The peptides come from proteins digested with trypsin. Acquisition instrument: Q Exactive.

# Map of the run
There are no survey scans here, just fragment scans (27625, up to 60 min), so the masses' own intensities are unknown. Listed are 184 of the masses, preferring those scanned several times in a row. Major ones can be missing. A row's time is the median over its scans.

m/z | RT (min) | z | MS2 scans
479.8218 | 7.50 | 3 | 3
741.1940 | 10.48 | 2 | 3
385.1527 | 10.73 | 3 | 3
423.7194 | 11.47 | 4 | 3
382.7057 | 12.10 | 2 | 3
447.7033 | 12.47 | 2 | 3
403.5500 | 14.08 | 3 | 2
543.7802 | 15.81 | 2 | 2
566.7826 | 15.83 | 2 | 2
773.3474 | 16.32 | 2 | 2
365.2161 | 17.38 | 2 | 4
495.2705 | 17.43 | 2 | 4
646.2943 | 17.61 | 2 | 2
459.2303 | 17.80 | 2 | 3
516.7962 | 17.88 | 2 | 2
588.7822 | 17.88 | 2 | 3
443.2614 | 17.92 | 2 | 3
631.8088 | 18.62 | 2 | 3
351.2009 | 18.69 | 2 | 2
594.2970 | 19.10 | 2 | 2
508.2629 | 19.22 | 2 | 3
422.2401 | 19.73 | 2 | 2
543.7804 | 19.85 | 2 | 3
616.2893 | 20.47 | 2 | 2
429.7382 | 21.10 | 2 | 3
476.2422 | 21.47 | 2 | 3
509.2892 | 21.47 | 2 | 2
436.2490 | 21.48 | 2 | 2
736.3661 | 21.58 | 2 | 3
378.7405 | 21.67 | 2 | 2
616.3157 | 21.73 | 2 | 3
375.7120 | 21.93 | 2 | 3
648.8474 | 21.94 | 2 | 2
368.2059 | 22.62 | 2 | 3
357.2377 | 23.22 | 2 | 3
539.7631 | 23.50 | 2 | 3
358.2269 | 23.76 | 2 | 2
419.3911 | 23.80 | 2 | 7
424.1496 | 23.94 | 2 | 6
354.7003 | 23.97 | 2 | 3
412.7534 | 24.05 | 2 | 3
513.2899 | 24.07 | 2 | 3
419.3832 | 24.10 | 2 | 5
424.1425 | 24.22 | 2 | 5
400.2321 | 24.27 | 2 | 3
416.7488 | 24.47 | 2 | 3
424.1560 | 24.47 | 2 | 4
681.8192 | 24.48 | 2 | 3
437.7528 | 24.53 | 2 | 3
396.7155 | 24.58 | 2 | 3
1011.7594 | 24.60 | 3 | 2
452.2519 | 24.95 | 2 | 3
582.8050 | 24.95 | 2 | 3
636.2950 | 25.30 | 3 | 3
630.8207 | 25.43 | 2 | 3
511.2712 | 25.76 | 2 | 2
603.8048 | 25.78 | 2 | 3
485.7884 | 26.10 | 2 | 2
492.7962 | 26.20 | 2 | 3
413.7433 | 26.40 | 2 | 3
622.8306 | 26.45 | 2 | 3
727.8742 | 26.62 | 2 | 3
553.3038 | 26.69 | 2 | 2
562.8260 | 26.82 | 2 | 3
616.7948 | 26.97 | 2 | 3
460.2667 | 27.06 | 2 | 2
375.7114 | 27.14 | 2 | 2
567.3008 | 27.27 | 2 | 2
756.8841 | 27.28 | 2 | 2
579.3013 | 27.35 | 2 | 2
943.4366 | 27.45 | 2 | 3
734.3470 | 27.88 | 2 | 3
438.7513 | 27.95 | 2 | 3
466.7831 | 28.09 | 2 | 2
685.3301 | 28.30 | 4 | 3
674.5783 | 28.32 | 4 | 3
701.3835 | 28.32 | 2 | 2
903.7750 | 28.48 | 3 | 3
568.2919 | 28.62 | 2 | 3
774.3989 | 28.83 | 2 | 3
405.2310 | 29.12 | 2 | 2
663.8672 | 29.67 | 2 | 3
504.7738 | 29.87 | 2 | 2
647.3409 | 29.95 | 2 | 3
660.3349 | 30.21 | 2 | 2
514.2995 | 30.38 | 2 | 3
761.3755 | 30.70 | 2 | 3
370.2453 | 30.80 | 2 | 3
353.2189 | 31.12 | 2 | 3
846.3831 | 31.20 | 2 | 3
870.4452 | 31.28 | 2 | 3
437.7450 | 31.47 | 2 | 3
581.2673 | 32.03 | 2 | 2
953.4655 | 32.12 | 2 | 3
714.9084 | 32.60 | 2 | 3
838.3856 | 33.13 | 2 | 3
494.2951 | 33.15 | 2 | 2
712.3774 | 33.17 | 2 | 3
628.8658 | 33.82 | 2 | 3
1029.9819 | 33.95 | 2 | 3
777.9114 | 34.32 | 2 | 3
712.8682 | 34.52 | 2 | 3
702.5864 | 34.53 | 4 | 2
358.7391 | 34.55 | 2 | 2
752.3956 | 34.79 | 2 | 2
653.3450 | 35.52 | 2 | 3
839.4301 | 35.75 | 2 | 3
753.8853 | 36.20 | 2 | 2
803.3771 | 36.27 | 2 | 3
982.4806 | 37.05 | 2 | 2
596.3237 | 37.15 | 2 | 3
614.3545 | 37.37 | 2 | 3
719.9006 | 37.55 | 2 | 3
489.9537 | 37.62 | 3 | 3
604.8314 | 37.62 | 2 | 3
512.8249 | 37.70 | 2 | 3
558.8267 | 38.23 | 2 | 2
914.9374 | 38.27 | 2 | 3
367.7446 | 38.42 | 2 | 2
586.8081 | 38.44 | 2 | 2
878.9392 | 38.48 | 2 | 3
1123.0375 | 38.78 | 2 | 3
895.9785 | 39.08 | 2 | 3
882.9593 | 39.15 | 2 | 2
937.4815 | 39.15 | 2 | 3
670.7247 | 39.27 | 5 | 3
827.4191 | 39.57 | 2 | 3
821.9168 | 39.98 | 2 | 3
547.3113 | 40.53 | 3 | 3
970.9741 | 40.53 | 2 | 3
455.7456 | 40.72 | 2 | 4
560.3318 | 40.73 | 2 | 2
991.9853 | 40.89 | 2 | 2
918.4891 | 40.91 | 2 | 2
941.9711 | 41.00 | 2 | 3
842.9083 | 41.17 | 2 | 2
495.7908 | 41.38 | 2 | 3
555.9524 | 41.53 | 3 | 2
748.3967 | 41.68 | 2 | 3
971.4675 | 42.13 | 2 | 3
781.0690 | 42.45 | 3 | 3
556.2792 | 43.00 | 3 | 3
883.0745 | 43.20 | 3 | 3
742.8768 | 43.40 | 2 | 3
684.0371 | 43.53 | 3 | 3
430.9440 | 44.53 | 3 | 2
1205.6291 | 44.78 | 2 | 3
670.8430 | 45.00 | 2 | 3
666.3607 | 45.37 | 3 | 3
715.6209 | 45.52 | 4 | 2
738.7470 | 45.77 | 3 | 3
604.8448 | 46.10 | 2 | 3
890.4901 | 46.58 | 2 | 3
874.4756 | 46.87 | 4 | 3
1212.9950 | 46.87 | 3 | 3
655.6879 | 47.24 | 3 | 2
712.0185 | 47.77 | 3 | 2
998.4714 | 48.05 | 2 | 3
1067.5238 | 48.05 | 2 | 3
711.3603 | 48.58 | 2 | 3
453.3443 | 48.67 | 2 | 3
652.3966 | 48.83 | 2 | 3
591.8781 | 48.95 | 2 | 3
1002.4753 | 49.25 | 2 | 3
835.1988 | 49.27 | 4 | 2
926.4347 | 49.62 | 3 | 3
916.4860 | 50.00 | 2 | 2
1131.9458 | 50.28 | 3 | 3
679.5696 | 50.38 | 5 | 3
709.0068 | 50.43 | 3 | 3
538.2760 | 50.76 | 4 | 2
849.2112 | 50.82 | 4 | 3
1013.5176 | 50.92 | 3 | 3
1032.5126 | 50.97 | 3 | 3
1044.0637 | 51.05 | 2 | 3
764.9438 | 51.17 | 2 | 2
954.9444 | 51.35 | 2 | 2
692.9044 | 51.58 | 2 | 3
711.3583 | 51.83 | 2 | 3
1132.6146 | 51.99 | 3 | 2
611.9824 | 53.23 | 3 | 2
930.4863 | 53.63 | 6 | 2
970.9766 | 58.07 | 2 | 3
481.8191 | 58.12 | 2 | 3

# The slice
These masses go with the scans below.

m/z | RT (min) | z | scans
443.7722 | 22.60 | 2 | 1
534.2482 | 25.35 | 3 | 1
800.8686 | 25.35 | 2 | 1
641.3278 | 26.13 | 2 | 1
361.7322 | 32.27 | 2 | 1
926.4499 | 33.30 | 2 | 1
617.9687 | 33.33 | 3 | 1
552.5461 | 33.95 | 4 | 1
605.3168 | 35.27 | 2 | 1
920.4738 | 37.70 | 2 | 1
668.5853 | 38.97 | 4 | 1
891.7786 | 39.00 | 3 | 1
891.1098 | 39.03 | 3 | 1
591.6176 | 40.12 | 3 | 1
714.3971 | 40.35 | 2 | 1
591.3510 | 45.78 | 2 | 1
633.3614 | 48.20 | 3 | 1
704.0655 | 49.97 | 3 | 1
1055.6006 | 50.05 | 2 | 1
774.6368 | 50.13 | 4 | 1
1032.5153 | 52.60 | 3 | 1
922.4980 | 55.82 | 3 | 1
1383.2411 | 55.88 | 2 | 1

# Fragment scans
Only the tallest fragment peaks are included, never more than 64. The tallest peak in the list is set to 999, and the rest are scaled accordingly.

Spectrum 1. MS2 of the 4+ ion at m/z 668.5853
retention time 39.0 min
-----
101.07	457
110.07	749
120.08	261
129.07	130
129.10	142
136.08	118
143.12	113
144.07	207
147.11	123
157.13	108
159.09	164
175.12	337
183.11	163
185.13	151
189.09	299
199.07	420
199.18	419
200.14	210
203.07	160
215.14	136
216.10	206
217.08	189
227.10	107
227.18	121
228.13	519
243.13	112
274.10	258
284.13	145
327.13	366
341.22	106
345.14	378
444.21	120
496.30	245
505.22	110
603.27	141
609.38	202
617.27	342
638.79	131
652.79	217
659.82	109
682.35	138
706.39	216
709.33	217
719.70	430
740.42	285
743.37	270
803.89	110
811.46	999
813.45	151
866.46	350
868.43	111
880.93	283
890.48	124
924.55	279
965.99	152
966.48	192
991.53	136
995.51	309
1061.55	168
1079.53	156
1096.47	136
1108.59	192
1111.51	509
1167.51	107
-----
Peptide candidates:
#1 DTQVAPEGIHQDGFDHIAMIAIHR, probability 0.99
Interpreted peaks: 811.46 -> y7; 110.07 -> Imm-H; 228.13 -> int QV; 101.07 -> Imm-Q; 719.70 -> y19^3+; 199.07 -> b2-18; 345.14 -> b3; 327.13 -> b3-18; 175.12 -> y1; 189.09 -> a2; 740.42 -> y6; 880.93 -> y15^2+; 924.55 -> y8; 743.37 -> y20^3+; 120.08 -> Imm-F; 496.30 -> y4; 200.14 -> int QV-28; 609.38 -> y5; 217.08 -> b2; 965.99 -> y17^2+; 185.13 -> int IA; 284.13 -> int PEG; 682.35 -> y12-17^2+; 444.21 -> b4; 803.89 -> y14-17^2+; 157.13 -> int IA-28; 227.10 -> int PE

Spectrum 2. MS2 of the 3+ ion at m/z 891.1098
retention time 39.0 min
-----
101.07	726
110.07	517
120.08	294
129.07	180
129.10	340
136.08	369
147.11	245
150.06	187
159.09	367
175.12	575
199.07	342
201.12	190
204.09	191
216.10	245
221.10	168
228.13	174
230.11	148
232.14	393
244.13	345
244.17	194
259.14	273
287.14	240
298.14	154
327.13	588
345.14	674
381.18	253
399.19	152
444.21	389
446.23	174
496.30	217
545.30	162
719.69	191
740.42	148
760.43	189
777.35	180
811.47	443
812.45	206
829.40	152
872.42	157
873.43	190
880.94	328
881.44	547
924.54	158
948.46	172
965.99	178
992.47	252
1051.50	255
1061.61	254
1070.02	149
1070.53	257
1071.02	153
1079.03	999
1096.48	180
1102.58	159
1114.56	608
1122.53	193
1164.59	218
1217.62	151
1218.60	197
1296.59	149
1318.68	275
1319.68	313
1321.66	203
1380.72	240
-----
Same neutral mass as scan 1, in a different charge state and at about the same time. Recurring here: that scan's b4, y1, y4, y6, y7, y8, y15^2+ and y17^2+.
Peptide candidates:
#1 DTQVAPEGIHQDGFDHIAMIAIHR, probability 0.99
Interpreted peaks: 1079.03 -> y19^2+; 101.07 -> Imm-Q; 345.14 -> b3; 1114.56 -> y20^2+; 327.13 -> b3-18; 175.12 -> y1; 881.44 -> y15^2+ isotope; 110.07 -> Imm-H; 811.47 -> y7; 444.21 -> b4; 199.07 -> b2-18; 880.94 -> y15^2+; 120.08 -> Imm-F; 1070.53 -> y19-17^2+; 1061.61 -> y9; 1380.72 -> y12; 496.30 -> y4; 965.99 -> y17^2+; 228.13 -> int QV; 924.54 -> y8; 872.42 -> y15-17^2+; 298.14 -> int APE; 1070.02 -> y19-18^2+; 230.11 -> int TQ; 740.42 -> y6

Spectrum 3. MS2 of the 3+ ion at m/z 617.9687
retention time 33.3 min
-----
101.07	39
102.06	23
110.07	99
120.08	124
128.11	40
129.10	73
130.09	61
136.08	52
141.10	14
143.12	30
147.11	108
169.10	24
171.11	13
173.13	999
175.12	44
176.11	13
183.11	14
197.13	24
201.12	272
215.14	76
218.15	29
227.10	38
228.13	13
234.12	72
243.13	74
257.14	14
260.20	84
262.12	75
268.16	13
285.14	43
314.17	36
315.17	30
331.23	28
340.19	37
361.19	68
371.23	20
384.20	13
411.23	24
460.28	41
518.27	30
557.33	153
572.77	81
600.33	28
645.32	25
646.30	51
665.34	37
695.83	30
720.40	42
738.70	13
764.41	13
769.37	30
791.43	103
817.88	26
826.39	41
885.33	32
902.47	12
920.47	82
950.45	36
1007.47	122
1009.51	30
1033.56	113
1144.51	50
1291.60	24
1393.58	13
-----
Peptide candidates:
#1 SLNFVFHGGSGSSDAEIK, probability 0.99
Interpreted peaks: 173.13 -> a2; 201.12 -> b2; 120.08 -> Imm-F; 1007.47 -> y11; 147.11 -> y1; 110.07 -> Imm-H; 260.20 -> y2; 572.77 -> y12^2+; 215.14 -> int EI-28; 262.12 -> int NF; 243.13 -> int EI; 129.10 -> y1-18; 234.12 -> int NF-28; 361.19 -> int NFV; 130.09 -> y1-17; 646.30 -> y13^2+; 285.14 -> int FH; 826.39 -> y16^2+; 460.28 -> y4; 314.17 -> int AEI; 950.45 -> y10; 769.37 -> y15^2+; 695.83 -> y14^2+; 315.17 -> b3; 817.88 -> y16-17^2+; 1291.60 -> y13; 102.06 -> Imm-E; 371.23 -> y3-18; 257.14 -> int FH-28; 183.11 -> b2-18; 384.20 -> int VFH; 228.13 -> int LN

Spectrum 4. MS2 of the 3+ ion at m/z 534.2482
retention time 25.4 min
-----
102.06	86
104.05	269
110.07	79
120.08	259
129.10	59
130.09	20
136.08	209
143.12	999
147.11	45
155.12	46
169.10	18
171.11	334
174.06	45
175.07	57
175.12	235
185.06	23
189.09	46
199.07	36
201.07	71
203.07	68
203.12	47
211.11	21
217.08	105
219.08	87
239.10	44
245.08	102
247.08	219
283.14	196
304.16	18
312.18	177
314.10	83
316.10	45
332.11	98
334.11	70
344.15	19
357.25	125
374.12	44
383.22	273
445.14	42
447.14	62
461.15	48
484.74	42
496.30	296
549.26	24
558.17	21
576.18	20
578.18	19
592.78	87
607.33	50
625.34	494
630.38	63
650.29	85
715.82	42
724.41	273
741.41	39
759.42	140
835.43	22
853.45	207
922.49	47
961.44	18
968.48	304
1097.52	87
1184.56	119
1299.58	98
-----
Peptide candidates:
#1 AVMDSEDEVELAHR, probability 0.99
Interpreted peaks: 143.12 -> a2; 625.34 -> y5; 171.11 -> b2; 968.48 -> y8; 496.30 -> y4; 724.41 -> y6; 383.22 -> y3; 104.05 -> Imm-M; 175.12 -> y1; 247.08 -> int MD; 853.45 -> y7; 312.18 -> y2; 1184.56 -> y10; 217.08 -> int SE; 245.08 -> int ED; 332.11 -> int DSE; 1299.58 -> y11; 219.08 -> int MD-28; 592.78 -> y10^2+; 1097.52 -> y9; 102.06 -> Imm-E; 650.29 -> y11^2+; 314.10 -> int DSE-18; 110.07 -> Imm-H; 334.11 -> int MDS; 203.07 -> int DS; 447.14 -> int DSED; 175.07 -> int DS-28; 607.33 -> y5-18; 461.15 -> int SEDE; 189.09 -> int SE-28; 316.10 -> int MDS-18; 374.12 -> int EDE; 484.74 -> y8^2+; 715.82 -> y12^2+; 199.07 -> int SE-18; 549.26 -> y9^2+; 185.06 -> int DS-18; 835.43 -> y7-18; 344.15 -> int DEV

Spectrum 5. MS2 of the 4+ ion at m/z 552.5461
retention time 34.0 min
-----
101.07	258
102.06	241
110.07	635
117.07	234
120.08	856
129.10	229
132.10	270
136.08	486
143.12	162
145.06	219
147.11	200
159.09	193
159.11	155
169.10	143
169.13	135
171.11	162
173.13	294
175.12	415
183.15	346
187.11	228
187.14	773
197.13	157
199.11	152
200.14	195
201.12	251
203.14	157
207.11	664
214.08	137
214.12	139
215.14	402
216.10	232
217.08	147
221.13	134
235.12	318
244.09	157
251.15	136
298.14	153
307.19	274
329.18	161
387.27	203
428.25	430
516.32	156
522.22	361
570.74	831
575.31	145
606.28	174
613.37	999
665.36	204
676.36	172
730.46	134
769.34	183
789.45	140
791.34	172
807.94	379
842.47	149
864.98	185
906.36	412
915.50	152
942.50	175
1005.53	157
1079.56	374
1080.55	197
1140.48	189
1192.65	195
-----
Peptide candidates:
#1 GSSFTLSVVHLHNSQPEVIR, probability 0.99
Interpreted peaks: 613.37 -> y5; 120.08 -> Imm-F; 110.07 -> Imm-H; 175.12 -> y1; 807.94 -> y14^2+; 1079.56 -> y9; 307.19 -> y5^2+; 101.07 -> Imm-Q; 102.06 -> Imm-E; 117.07 -> a2; 145.06 -> b2; 665.36 -> y11^2+; 387.27 -> y3; 1192.65 -> y10; 942.50 -> y8; 516.32 -> y4; 214.08 -> b3-18

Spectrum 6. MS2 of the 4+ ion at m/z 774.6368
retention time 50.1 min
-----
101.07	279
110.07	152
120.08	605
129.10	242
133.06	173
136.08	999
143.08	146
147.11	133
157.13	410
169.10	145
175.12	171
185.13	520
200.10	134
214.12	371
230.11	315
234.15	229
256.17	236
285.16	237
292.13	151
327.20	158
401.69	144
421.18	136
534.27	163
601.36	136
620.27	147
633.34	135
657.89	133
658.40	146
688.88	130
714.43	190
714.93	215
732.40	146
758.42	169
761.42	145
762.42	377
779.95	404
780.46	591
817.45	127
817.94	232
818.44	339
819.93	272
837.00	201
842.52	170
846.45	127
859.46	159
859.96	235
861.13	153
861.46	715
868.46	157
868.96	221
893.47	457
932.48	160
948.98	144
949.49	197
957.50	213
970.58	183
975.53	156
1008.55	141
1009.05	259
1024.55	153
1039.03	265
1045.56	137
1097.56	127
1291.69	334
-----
Peptide candidates:
#1 TQNFEVTAQYQFDFGLRPEVSYLQSK, probability 0.90
Interpreted peaks: 136.08 -> Imm-Y; 120.08 -> Imm-F; 893.47 -> y15^2+; 762.42 -> y13^2+; 230.11 -> b2; 101.07 -> Imm-Q; 819.93 -> y14^2+; 1039.03 -> y17^2+; 129.10 -> y1-18; 234.15 -> y2; 957.50 -> y16^2+; 949.49 -> y16-17^2+ isotope; 620.27 -> b5; 948.98 -> y16-17^2+; 147.11 -> y1; 688.88 -> y12^2+

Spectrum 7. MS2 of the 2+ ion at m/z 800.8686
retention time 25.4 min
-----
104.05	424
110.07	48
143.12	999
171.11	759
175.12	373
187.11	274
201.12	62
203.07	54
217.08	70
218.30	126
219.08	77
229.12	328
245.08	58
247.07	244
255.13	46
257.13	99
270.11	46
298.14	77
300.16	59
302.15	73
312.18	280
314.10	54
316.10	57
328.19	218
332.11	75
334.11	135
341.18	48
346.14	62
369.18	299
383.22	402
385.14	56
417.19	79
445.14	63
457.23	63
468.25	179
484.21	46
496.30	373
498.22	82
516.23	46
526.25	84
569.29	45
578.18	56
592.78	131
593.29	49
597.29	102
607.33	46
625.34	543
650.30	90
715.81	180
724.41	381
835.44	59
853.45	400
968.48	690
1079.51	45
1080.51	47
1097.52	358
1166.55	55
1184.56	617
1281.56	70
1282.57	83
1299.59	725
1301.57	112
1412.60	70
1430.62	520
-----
Same neutral mass as scan 4, in a different charge state and at about the same time. Shared peaks include scan 4's y7, y8, y9, y10, y10^2+, y11, y11^2+ and y12^2+.
Peptide candidates:
#1 AVMDSEDEVELAHR, probability 0.99
Interpreted peaks: 143.12 -> a2; 171.11 -> b2; 1299.59 -> y11; 968.48 -> y8; 1184.56 -> y10; 625.34 -> y5; 1430.62 -> y12; 104.05 -> Imm-M; 383.22 -> y3; 853.45 -> y7; 724.41 -> y6; 496.30 -> y4; 175.12 -> y1; 1097.52 -> y9; 229.12 -> int EV; 312.18 -> y2; 247.07 -> int MD; 715.81 -> y12^2+; 334.11 -> int MDS; 592.78 -> y10^2+; 650.30 -> y11^2+; 1282.57 -> y11-18 isotope; 219.08 -> int MD-28; 332.11 -> int DSE; 302.15 -> b3; 1281.56 -> y11-18; 217.08 -> int SE; 1412.60 -> y12-18; 201.12 -> int EV-28; 346.14 -> int VMD; 835.44 -> y7-18; 245.08 -> int ED; 316.10 -> int MDS-18; 1166.55 -> y10-18; 314.10 -> int DSE-18; 203.07 -> int DS; 110.07 -> Imm-H; 1080.51 -> y9-18 isotope; 607.33 -> y5-18; 1079.51 -> y9-18

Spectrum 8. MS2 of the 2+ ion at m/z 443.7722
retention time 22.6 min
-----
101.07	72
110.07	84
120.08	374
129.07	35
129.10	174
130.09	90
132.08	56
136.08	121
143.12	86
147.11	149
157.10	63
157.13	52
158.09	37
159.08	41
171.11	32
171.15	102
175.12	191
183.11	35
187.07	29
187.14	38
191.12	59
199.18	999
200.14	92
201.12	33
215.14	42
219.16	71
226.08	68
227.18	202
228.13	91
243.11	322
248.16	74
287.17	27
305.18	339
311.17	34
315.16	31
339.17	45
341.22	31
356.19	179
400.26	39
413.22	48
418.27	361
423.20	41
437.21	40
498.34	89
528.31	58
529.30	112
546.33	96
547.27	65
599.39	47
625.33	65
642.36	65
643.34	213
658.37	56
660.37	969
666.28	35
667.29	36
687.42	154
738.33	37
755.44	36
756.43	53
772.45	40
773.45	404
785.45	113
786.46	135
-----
Peptide candidates:
#1 LLNQLGTK, probability 0.99
Interpreted peaks: 199.18 -> a2; 660.37 -> y6; 773.45 -> y7; 418.27 -> y4; 305.18 -> y3; 243.11 -> int NQ; 643.34 -> y6-17; 227.18 -> b2; 356.19 -> int LNQ; 129.10 -> y1-18; 147.11 -> y1; 529.30 -> y5-17; 546.33 -> y5; 200.14 -> int LN-28; 228.13 -> int LN; 130.09 -> y1-17; 143.12 -> int LG-28; 248.16 -> y2; 101.07 -> Imm-Q; 642.36 -> y6-18; 528.31 -> y5-18; 756.43 -> y7-17; 413.22 -> int NQLG; 159.08 -> int GT; 400.26 -> y4-18; 755.44 -> y7-18; 201.12 -> y4-17^2+; 171.11 -> int LG; 341.22 -> b3; 287.17 -> y3-18

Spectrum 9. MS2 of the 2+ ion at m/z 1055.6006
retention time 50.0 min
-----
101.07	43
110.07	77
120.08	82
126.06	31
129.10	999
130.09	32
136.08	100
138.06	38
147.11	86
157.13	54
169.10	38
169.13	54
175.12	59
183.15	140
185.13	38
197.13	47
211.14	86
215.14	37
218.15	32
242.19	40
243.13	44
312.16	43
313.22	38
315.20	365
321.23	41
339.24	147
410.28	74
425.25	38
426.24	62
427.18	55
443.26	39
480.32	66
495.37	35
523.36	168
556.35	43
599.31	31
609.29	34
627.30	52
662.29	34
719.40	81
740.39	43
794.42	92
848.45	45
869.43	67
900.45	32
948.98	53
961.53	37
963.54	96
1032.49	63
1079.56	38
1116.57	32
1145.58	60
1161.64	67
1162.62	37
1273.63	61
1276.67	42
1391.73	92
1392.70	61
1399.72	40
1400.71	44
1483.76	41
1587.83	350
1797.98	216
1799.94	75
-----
Peptide candidates:
#1 ALKPIPVDDSLLEYLQPAK, probability 0.99
Interpreted peaks: 129.10 -> y1-18; 315.20 -> y3; 1587.83 -> y14; 1797.98 -> y16; 523.36 -> b5; 339.24 -> int LKP; 183.15 -> int PI-28; 136.08 -> Imm-Y; 963.54 -> y17^2+; 794.42 -> y14^2+; 147.11 -> y1; 211.14 -> int PI; 719.40 -> y6; 410.28 -> b4; 1161.64 -> y10; 426.24 -> y4-17; 427.18 -> int PVDD; 169.13 -> int PV-28; 157.13 -> a2; 627.30 -> int PVDDSL; 197.13 -> int PV; 848.45 -> y7; 243.13 -> int LE; 556.35 -> y5; 101.07 -> Imm-Q; 312.16 -> int PVD; 1276.67 -> y11; 242.19 -> int LK; 443.26 -> y4; 313.22 -> b3; 185.13 -> b2; 169.10 -> int PA; 425.25 -> y4-18; 215.14 -> int LE-28; 961.53 -> y8; 495.37 -> a5; 218.15 -> y2; 130.09 -> y1-17

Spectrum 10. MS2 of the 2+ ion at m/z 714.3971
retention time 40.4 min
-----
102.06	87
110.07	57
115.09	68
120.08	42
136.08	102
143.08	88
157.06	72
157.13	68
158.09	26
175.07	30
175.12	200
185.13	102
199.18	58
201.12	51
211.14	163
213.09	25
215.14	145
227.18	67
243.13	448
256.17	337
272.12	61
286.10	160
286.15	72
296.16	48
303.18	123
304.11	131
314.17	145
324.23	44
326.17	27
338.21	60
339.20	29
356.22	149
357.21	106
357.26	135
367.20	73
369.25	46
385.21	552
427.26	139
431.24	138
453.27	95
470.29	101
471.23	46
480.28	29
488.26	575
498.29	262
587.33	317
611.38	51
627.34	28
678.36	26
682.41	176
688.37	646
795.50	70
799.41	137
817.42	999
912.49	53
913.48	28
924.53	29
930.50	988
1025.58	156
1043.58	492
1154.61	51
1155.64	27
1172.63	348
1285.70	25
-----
Peptide candidates:
#1 AAIELLETVGQQR, probability 0.99
Interpreted peaks: 817.42 -> y7; 930.50 -> y8; 688.37 -> y6; 488.26 -> y4; 385.21 -> b4; 1043.58 -> y9; 243.13 -> int IE; 1172.63 -> y10; 256.17 -> b3; 587.33 -> y5; 498.29 -> b5; 175.12 -> y1; 356.22 -> int IEL; 215.14 -> int IE-28; 314.17 -> int AIE; 427.26 -> int AIEL; 431.24 -> y3; 799.41 -> y7-18; 303.18 -> y2; 185.13 -> int AI; 143.08 -> b2; 102.06 -> Imm-E; 367.20 -> b4-18; 286.15 -> y2-17; 157.13 -> int AI-28; 115.09 -> a2; 227.18 -> int LL; 338.21 -> int IEL-18; 199.18 -> int LL-28; 912.49 -> y8-18; 201.12 -> int TV; 611.38 -> b6; 1154.61 -> y10-18; 296.16 -> int AIE-18; 471.23 -> y4-17; 480.28 -> b5-18; 913.48 -> y8-17; 158.09 -> y1-17

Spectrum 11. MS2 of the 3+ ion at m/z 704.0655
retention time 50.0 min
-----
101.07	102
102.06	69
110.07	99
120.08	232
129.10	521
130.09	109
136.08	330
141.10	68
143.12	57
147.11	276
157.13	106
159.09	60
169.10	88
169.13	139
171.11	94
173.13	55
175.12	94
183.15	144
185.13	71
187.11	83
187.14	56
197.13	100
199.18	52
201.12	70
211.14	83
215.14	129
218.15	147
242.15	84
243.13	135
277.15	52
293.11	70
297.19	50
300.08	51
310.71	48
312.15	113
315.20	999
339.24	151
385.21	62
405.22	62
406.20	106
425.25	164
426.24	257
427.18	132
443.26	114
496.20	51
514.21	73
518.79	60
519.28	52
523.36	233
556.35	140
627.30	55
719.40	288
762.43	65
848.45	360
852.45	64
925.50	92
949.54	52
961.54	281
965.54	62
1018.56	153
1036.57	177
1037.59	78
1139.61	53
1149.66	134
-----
Same neutral mass as scan 9, in a different charge state and at about the same time. Recurring here: scan 9's b5, y1, y2, y3, y4, y5, y7 and y8.
Peptide candidates:
#1 ALKPIPVDDSLLEYLQPAK, probability 0.99
Interpreted peaks: 315.20 -> y3; 129.10 -> y1-18; 848.45 -> y7; 136.08 -> Imm-Y; 961.54 -> y8; 147.11 -> y1; 426.24 -> y4-17; 523.36 -> b5; 1036.57 -> b10; 425.25 -> y4-18; 1018.56 -> b10-18; 339.24 -> int LKP; 218.15 -> y2; 183.15 -> int PI-28; 556.35 -> y5; 243.13 -> int LE; 1149.66 -> b11; 427.18 -> int PVDD; 215.14 -> int LE-28; 443.26 -> y4; 312.15 -> int PVD; 130.09 -> y1-17; 406.20 -> int LEY; 157.13 -> a2; 101.07 -> Imm-Q; 197.13 -> b4-17^2+; 169.10 -> int PA; 242.15 -> int LQ; 211.14 -> int PI; 514.21 -> int PVDDS; 185.13 -> b2; 201.12 -> y2-17; 293.11 -> int EY; 102.06 -> Imm-E; 141.10 -> int PA-28; 405.22 -> int YLQ; 518.79 -> b10^2+; 627.30 -> int PVDDSL; 949.54 -> b9; 277.15 -> int YL; 519.28 -> int LLEY; 297.19 -> y3-18; 310.71 -> b6^2+

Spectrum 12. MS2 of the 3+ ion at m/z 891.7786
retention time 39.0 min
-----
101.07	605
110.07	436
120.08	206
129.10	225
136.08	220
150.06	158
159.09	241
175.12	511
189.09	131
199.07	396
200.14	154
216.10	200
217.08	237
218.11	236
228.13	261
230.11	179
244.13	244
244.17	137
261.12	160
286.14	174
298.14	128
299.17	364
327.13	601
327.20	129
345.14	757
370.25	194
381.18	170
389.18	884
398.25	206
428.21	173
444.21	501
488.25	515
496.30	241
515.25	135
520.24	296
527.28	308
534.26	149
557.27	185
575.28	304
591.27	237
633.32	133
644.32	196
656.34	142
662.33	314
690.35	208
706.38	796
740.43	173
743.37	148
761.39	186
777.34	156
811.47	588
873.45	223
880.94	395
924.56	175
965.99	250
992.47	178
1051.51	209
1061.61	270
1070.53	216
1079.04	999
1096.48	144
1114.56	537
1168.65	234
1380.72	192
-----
Peptide candidates:
#1 DTQVAPEGIHQDGFDHIAMIAIHR with an M+2 precursor, probability 0.99
Interpreted peaks: 1079.04 -> y19^2+; 345.14 -> b3; 101.07 -> Imm-Q; 327.13 -> b3-18; 811.47 -> y7; 1114.56 -> y20^2+; 175.12 -> y1; 444.21 -> b4; 110.07 -> Imm-H; 199.07 -> b2-18; 880.94 -> y15^2+; 299.17 -> int QVA; 662.33 -> int PEGIHQ; 1061.61 -> y9; 228.13 -> int QV; 965.99 -> y17^2+; 496.30 -> y4; 217.08 -> b2; 1070.53 -> y19-17^2+; 120.08 -> Imm-F; 1380.72 -> y12; 230.11 -> int TQ; 924.56 -> y8; 740.43 -> y6; 200.14 -> int QV-28; 515.25 -> b5; 189.09 -> a2; 298.14 -> int APE

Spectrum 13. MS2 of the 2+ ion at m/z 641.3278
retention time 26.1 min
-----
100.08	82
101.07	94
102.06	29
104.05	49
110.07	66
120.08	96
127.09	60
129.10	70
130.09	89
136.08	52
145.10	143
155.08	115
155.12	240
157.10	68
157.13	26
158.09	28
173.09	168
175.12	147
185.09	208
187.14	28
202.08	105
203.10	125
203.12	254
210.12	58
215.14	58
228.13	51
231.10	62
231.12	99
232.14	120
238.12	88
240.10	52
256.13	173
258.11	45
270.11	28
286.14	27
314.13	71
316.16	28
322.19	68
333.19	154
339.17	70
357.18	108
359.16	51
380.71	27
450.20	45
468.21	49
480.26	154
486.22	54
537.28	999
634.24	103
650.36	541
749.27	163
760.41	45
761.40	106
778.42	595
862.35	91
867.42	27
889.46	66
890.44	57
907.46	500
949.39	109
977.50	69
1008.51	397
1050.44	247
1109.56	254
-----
Peptide candidates:
#1 ATTTEQLGFTGR, probability 0.99
Interpreted peaks: 537.28 -> y5; 778.42 -> y7; 650.36 -> y6; 907.46 -> y8; 1008.51 -> y9; 1109.56 -> y10; 185.09 -> int TT-18; 256.13 -> b3-18; 173.09 -> b2; 480.26 -> y4; 333.19 -> y3; 175.12 -> y1; 145.10 -> a2; 203.10 -> int TT; 232.14 -> y2; 155.08 -> b2-18; 357.18 -> b4-18; 761.40 -> y7-17; 120.08 -> Imm-F; 101.07 -> Imm-Q; 889.46 -> y8-18; 231.10 -> int TE; 890.44 -> y8-17; 486.22 -> b5-18; 240.10 -> int EQ-18; 359.16 -> int TEQ; 760.41 -> y7-18; 258.11 -> int EQ; 102.06 -> Imm-E; 316.16 -> y3-17; 158.09 -> y1-17; 380.71 -> y7-18^2+

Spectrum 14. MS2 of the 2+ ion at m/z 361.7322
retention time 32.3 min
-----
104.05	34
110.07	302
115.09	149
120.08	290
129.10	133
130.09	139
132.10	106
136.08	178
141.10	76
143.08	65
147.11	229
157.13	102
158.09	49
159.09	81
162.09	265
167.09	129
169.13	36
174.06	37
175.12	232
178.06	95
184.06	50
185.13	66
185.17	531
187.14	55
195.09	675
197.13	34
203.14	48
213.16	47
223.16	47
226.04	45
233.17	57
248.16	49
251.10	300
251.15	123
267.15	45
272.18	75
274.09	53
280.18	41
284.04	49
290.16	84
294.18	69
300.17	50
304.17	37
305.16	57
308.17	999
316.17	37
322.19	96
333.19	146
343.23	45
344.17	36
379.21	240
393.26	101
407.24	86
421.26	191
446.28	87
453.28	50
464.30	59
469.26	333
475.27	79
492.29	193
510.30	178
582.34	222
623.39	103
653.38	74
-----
Peptide candidates:
#1 VIGHLAL, probability 0.90
Interpreted peaks: 185.17 -> a2; 110.07 -> Imm-H; 510.30 -> y5; 132.10 -> y1; 623.39 -> y6; 407.24 -> b4; 185.13 -> y2-18; 453.28 -> y4; 203.14 -> y2; 213.16 -> b2

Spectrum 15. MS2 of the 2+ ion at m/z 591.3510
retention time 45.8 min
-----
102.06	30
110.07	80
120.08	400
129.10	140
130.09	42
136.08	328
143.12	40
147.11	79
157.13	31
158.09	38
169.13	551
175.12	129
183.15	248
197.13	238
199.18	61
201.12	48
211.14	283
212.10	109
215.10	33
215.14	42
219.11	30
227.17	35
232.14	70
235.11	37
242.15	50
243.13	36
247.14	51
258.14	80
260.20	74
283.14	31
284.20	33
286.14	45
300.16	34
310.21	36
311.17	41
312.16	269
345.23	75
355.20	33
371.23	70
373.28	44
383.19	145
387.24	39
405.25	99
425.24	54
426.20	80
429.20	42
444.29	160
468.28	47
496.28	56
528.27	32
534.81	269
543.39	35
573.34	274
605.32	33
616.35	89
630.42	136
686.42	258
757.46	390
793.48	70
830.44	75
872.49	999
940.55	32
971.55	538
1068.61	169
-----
Peptide candidates:
#1 LPVDALEVLGR, probability 0.99
Interpreted peaks: 872.49 -> y8; 169.13 -> int PV-28; 971.55 -> y9; 757.46 -> y7; 211.14 -> b2; 573.34 -> y5; 534.81 -> y10^2+; 312.16 -> int PVD; 686.42 -> y6; 183.15 -> a2; 197.13 -> int PV; 1068.61 -> y10; 444.29 -> y4; 383.19 -> int PVDA; 175.12 -> y1; 345.23 -> y3; 232.14 -> y2; 496.28 -> b5; 425.24 -> b4; 468.28 -> a5; 286.14 -> int VDA; 215.14 -> int LE-28; 429.20 -> int DALE; 158.09 -> y1-17; 310.21 -> b3; 243.13 -> int LE; 300.16 -> int DAL; 215.10 -> int VD; 102.06 -> Imm-E
Probable co-eluting peptide: KLYPNVDFYSGIILK, 3+, precursor 590.67. Ions: 147.11 -> y1; 260.20 -> y2; 373.28 -> y3; 405.25 -> b3; 543.39 -> y5; 616.35 -> b5; 630.42 -> y6; 793.48 -> y7; 830.44 -> b7

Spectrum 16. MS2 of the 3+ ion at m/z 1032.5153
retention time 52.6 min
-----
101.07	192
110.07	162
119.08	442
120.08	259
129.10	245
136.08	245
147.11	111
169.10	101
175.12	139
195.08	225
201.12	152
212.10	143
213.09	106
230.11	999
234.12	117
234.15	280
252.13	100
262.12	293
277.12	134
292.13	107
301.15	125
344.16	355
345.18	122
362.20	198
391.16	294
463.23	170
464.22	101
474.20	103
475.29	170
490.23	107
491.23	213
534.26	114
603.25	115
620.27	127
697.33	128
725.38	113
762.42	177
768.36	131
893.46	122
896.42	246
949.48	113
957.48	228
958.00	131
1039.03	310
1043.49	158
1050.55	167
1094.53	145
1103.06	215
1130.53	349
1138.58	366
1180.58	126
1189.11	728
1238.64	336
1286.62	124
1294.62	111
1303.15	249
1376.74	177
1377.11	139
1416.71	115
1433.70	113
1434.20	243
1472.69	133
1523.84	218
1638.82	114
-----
The same neutral mass as scan 6, in a different charge state, but 2 min later. The peaks in common include that scan's b2, b5, y1, y2, y13^2+, y15^2+ and y17^2+.
Peptide candidates:
#1 TQNFEVTAQYQFDFGLRPEVSYLQSK, probability 0.99
Interpreted peaks: 230.11 -> b2; 1189.11 -> y20^2+; 1138.58 -> y19^2+; 344.16 -> b3; 1238.64 -> y21^2+; 1039.03 -> y17^2+; 391.16 -> int NFE; 262.12 -> int NF; 234.15 -> y2; 120.08 -> Imm-F; 1303.15 -> y22^2+; 129.10 -> y1-18; 136.08 -> Imm-Y; 1434.20 -> y24^2+ isotope; 957.48 -> y16^2+; 1523.84 -> y13; 1103.06 -> y18^2+; 491.23 -> b4; 362.20 -> y3; 101.07 -> Imm-Q; 762.42 -> y13^2+; 1376.74 -> y12; 463.23 -> a4; 475.29 -> y4; 1050.55 -> y9; 201.12 -> int VT; 1094.53 -> y18-17^2+; 212.10 -> b2-18; 277.12 -> int FE; 620.27 -> b5; 1180.58 -> y20-17^2+; 301.15 -> int TAQ; 345.18 -> y3-17; 893.46 -> y15^2+; 234.12 -> int NF-28; 603.25 -> b5-17; 1638.82 -> y14; 1433.70 -> y24^2+; 725.38 -> y6; 1294.62 -> y22-17^2+; 147.11 -> y1; 292.13 -> int QY; 490.23 -> int NFEV; 213.09 -> b2-17; 474.20 -> b4-17

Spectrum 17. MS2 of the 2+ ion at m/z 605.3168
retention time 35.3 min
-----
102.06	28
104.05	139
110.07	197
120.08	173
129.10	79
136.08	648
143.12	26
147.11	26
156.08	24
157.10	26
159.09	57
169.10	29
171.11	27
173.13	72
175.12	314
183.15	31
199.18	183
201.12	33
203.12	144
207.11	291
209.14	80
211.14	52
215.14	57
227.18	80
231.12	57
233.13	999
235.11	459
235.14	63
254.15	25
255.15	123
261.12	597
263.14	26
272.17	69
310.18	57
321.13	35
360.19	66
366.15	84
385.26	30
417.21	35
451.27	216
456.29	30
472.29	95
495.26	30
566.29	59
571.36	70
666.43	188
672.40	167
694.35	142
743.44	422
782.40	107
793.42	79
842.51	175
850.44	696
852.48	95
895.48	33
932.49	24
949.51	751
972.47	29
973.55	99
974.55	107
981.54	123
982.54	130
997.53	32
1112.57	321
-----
Peptide candidates:
#1 PYVGVQDYLR, probability 0.99
Interpreted peaks: 233.13 -> a2; 949.51 -> y8; 850.44 -> y7; 136.08 -> Imm-Y; 261.12 -> b2; 1112.57 -> y9; 175.12 -> y1; 451.27 -> y3; 694.35 -> y5; 129.10 -> int VG-28; 793.42 -> y6; 360.19 -> b3; 235.14 -> int YV-28; 566.29 -> y4; 417.21 -> b4; 263.14 -> int YV; 157.10 -> int VG; 932.49 -> y8-17

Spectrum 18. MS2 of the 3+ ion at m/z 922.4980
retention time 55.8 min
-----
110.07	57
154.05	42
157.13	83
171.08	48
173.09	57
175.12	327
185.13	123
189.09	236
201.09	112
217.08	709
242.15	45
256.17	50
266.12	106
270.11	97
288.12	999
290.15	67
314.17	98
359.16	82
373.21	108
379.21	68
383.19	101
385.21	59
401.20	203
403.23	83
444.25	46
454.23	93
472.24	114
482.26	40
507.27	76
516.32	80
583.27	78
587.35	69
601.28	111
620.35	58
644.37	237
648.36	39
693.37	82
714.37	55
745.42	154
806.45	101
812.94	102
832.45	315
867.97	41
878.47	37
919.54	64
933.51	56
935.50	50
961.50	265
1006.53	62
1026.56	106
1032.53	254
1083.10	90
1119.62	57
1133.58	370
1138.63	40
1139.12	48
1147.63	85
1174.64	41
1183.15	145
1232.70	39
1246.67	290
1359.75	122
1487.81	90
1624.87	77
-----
Peptide candidates:
#1 SEALAELSVLQHQILTAESTGALLDR, probability 0.50
#2 SEALAELSVLQHQLLTAESTGALLDR, probability 0.50
I/L variants: identical fragment masses.
Interpreted peaks (top candidate): 288.12 -> b3; 217.08 -> b2; 1133.58 -> y11; 175.12 -> y1; 832.45 -> y8; 1246.67 -> y12; 961.50 -> y9; 1032.53 -> y10; 644.37 -> y6; 189.09 -> a2; 401.20 -> b4; 745.42 -> y7; 1183.15 -> y22^2+; 185.13 -> int AL; 1359.75 -> y13; 472.24 -> b5; 201.09 -> int EA; 601.28 -> b6; 373.21 -> a4; 1026.56 -> y19^2+; 266.12 -> int QH; 812.94 -> y15^2+; 383.19 -> b4-18; 314.17 -> int EAL; 270.11 -> b3-18; 454.23 -> b5-18; 1083.10 -> y20^2+; 1487.81 -> y14; 1147.63 -> y21^2+; 157.13 -> int AL-28; 403.23 -> y3; 516.32 -> y4; 583.27 -> b6-18; 1624.87 -> y15; 507.27 -> int LQHQ; 587.35 -> y5; 379.21 -> int LQH; 290.15 -> y2; 385.21 -> int EALA; 110.07 -> Imm-H; 173.09 -> int TA; 933.51 -> y17^2+; 714.37 -> b7; 256.17 -> int ALA; 1139.12 -> y21-17^2+; 444.25 -> a5; 242.15 -> int LQ; 1174.64 -> y22-17^2+; 867.97 -> y16-18^2+

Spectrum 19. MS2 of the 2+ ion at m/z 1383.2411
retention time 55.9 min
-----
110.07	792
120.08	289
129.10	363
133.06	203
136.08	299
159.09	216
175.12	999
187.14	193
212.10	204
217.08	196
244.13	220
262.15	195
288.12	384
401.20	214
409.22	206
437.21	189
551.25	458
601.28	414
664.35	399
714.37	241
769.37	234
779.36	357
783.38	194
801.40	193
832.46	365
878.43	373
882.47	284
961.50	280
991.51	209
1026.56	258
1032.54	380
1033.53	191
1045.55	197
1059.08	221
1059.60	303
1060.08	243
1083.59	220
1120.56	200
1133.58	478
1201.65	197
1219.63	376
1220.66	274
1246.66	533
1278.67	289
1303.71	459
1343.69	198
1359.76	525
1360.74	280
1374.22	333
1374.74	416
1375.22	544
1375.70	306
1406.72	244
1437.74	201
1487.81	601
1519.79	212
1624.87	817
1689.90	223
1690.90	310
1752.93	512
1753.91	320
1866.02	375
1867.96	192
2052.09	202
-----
Peptide candidates:
#1 SEALAELSVLQHQILTAESTGALLDR, probability 0.50
#2 SEALAELSVLQHQLLTAESTGALLDR, probability 0.50
I/L variants: identical fragment masses.
Interpreted peaks (top candidate): 175.12 -> y1; 1624.87 -> y15; 110.07 -> Imm-H; 1487.81 -> y14; 1246.66 -> y12; 1359.76 -> y13; 1752.93 -> y16; 1133.58 -> y11; 1374.74 -> p-17^2+; 601.28 -> b6; 288.12 -> b3; 1032.54 -> y10; 1866.02 -> y17; 832.46 -> y8; 1374.22 -> p-18^2+; 1278.67 -> b12; 882.47 -> b9-18; 961.50 -> y9; 1026.56 -> y19^2+; 1406.72 -> b13; 714.37 -> b7; 401.20 -> b4; 1519.79 -> b14; 2052.09 -> y19; 217.08 -> b2; 783.38 -> b8-18; 801.40 -> b8

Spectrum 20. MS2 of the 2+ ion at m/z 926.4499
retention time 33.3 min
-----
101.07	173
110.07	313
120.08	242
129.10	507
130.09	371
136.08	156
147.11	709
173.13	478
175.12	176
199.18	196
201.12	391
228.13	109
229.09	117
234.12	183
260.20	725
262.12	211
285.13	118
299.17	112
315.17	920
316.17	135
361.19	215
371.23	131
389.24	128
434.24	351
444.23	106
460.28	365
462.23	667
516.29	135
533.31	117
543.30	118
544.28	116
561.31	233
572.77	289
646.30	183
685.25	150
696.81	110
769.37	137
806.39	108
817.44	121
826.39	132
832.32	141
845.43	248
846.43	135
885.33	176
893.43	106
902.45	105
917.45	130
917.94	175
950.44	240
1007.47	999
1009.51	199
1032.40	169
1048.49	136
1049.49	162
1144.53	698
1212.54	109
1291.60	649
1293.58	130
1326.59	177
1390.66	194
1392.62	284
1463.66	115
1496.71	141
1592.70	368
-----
Same neutral mass as scan 3, at another charge and at about the same time. Recurring here: that scan's y4, y10, y11, y12^2+, y13, y13^2+, y15^2+ and y16^2+.
Peptide candidates:
#1 SLNFVFHGGSGSSDAEIK, probability 0.99
Interpreted peaks: 1007.47 -> y11; 315.17 -> b3; 260.20 -> y2; 147.11 -> y1; 1144.53 -> y12; 462.23 -> b4; 1291.60 -> y13; 129.10 -> y1-18; 173.13 -> a2; 201.12 -> b2; 130.09 -> y1-17; 1592.70 -> b16; 460.28 -> y4; 434.24 -> a4; 110.07 -> Imm-H; 572.77 -> y12^2+; 1392.62 -> b14; 845.43 -> b7; 120.08 -> Imm-F; 950.44 -> y10; 561.31 -> b5; 361.19 -> int NFV; 262.12 -> int NF; 1390.66 -> y14; 646.30 -> y13^2+; 234.12 -> int NF-28; 917.94 -> p-17^2+; 769.37 -> y15^2+; 826.39 -> y16^2+; 371.23 -> y3-18; 917.45 -> p-18^2+; 389.24 -> y3; 817.44 -> a7; 543.30 -> b5-18; 285.13 -> int FH; 544.28 -> b5-17; 1463.66 -> b15; 696.81 -> b14^2+; 228.13 -> int LN; 806.39 -> y8; 893.43 -> y9; 444.23 -> b4-18; 902.45 -> b8

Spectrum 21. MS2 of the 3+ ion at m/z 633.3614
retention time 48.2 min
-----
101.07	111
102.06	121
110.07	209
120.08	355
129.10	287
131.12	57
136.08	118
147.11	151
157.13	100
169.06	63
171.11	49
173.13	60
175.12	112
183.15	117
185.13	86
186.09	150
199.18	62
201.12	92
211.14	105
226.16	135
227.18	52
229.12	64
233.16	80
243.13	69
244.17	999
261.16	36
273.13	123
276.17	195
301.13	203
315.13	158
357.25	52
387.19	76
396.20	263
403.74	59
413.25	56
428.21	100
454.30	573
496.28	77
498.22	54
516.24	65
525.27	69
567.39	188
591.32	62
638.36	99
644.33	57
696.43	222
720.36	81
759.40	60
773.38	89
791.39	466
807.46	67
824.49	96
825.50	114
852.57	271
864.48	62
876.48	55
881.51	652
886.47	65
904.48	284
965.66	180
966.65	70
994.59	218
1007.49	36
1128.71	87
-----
Peptide candidates:
#1 FKESVEAILGQELPLPK, probability 0.99
Interpreted peaks: 244.17 -> y2; 881.51 -> y8; 454.30 -> y4; 791.39 -> b7; 120.08 -> Imm-F; 129.10 -> y1-18; 904.48 -> b8; 396.20 -> b7^2+; 696.43 -> y6; 994.59 -> y9; 276.17 -> b2; 567.39 -> y5; 315.13 -> int GQE; 147.11 -> y1; 186.09 -> int GQ; 226.16 -> y2-18; 102.06 -> Imm-E; 183.15 -> int LP-28; 101.07 -> Imm-Q; 211.14 -> int LP; 428.21 -> int LGQE; 157.13 -> int AI-28; 824.49 -> y7; 201.12 -> int VE-28; 773.38 -> b7-18; 185.13 -> int AI; 720.36 -> b6; 387.19 -> int SVEA; 243.13 -> int EL; 807.46 -> y7-17; 886.47 -> b8-18; 229.12 -> int VE; 199.18 -> int IL-28; 864.48 -> y8-17; 591.32 -> b5; 403.74 -> y7-18^2+; 876.48 -> b16^2+; 357.25 -> y3; 227.18 -> int IL; 171.11 -> int LG

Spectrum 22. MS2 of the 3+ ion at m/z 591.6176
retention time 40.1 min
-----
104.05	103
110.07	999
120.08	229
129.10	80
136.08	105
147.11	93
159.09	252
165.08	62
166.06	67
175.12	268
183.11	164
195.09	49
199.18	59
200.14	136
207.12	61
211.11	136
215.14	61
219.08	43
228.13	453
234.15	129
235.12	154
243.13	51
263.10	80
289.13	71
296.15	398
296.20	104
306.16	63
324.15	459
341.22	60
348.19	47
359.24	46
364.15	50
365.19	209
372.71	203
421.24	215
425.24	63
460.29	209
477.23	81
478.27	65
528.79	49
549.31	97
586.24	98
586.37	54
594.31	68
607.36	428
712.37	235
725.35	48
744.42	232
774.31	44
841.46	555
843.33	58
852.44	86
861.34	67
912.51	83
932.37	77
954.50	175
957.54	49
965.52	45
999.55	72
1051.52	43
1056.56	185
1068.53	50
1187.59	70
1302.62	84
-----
Peptide candidates:
#1 HWFDMGSAPHFTAIR, probability 0.99
Interpreted peaks: 110.07 -> Imm-H; 841.46 -> y7; 324.15 -> b2; 607.36 -> y5; 296.15 -> a2; 175.12 -> y1; 159.09 -> Imm-W; 744.42 -> y6; 120.08 -> Imm-F; 421.24 -> y7^2+; 460.29 -> y4; 372.71 -> y6^2+; 1056.56 -> y10; 235.12 -> int PH; 104.05 -> Imm-M; 586.24 -> b4; 1302.62 -> y12; 912.51 -> y8; 263.10 -> int FD; 932.37 -> b8; 999.55 -> y9; 1187.59 -> y11; 594.31 -> y11^2+; 861.34 -> b7; 207.12 -> int PH-28; 843.33 -> b7-18; 528.79 -> y10^2+; 725.35 -> y13^2+; 359.24 -> y3; 774.31 -> b6

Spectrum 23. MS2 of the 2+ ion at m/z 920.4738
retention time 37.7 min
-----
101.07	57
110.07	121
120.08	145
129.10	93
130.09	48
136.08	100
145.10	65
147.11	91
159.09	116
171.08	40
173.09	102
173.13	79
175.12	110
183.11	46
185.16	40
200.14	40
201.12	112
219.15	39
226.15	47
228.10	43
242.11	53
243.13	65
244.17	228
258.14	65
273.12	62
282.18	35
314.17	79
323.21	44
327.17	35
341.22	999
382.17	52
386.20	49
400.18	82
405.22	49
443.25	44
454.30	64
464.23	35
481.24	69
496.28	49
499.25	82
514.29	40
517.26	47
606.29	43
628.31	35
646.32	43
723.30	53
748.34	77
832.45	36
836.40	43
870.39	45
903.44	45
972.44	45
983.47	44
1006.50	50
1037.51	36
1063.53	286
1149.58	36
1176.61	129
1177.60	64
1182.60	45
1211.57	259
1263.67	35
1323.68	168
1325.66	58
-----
Peptide candidates:
#1 TASTGVFLGC[Propionamide]SGYALPPK, probability 0.99
Interpreted peaks: 341.22 -> y3; 1063.53 -> y10; 244.17 -> y2; 1323.68 -> y12; 120.08 -> Imm-F; 1176.61 -> y11; 173.09 -> b2; 136.08 -> Imm-Y; 129.10 -> y1-18; 147.11 -> y1; 499.25 -> b6-18; 400.18 -> b5-18; 145.10 -> a2; 258.14 -> int TGV; 454.30 -> y4; 242.11 -> b3-18; 1006.50 -> y9; 130.09 -> y1-17; 226.15 -> y2-18; 517.26 -> b6; 323.21 -> y3-18; 646.32 -> b7-18; 832.45 -> y8; 282.18 -> int ALP

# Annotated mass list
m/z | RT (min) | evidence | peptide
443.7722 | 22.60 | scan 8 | LLNQLGTK
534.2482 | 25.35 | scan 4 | AVMDSEDEVELAHR
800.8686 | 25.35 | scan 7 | AVMDSEDEVELAHR
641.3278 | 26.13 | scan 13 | ATTTEQLGFTGR
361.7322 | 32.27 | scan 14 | VIGHLAL
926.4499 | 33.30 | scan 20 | SLNFVFHGGSGSSDAEIK
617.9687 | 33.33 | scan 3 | SLNFVFHGGSGSSDAEIK
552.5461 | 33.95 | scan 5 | GSSFTLSVVHLHNSQPEVIR
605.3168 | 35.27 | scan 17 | PYVGVQDYLR
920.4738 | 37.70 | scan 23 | TASTGVFLGC[Propionamide]SGYALPPK
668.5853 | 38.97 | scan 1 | DTQVAPEGIHQDGFDHIAMIAIHR
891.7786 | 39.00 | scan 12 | DTQVAPEGIHQDGFDHIAMIAIHR with an M+2 precursor
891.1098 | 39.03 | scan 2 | DTQVAPEGIHQDGFDHIAMIAIHR
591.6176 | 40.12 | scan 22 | HWFDMGSAPHFTAIR
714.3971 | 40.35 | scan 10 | AAIELLETVGQQR
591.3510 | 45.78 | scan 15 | LPVDALEVLGR
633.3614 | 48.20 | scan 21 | FKESVEAILGQELPLPK
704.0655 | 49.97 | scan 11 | ALKPIPVDDSLLEYLQPAK
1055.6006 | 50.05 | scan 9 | ALKPIPVDDSLLEYLQPAK
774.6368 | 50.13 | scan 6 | TQNFEVTAQYQFDFGLRPEVSYLQSK
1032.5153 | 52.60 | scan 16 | TQNFEVTAQYQFDFGLRPEVSYLQSK
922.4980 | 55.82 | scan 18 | SEALAELSVLQHQILTAESTGALLDR (I or L uncertain)
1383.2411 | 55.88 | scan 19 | SEALAELSVLQHQILTAESTGALLDR (I or L uncertain)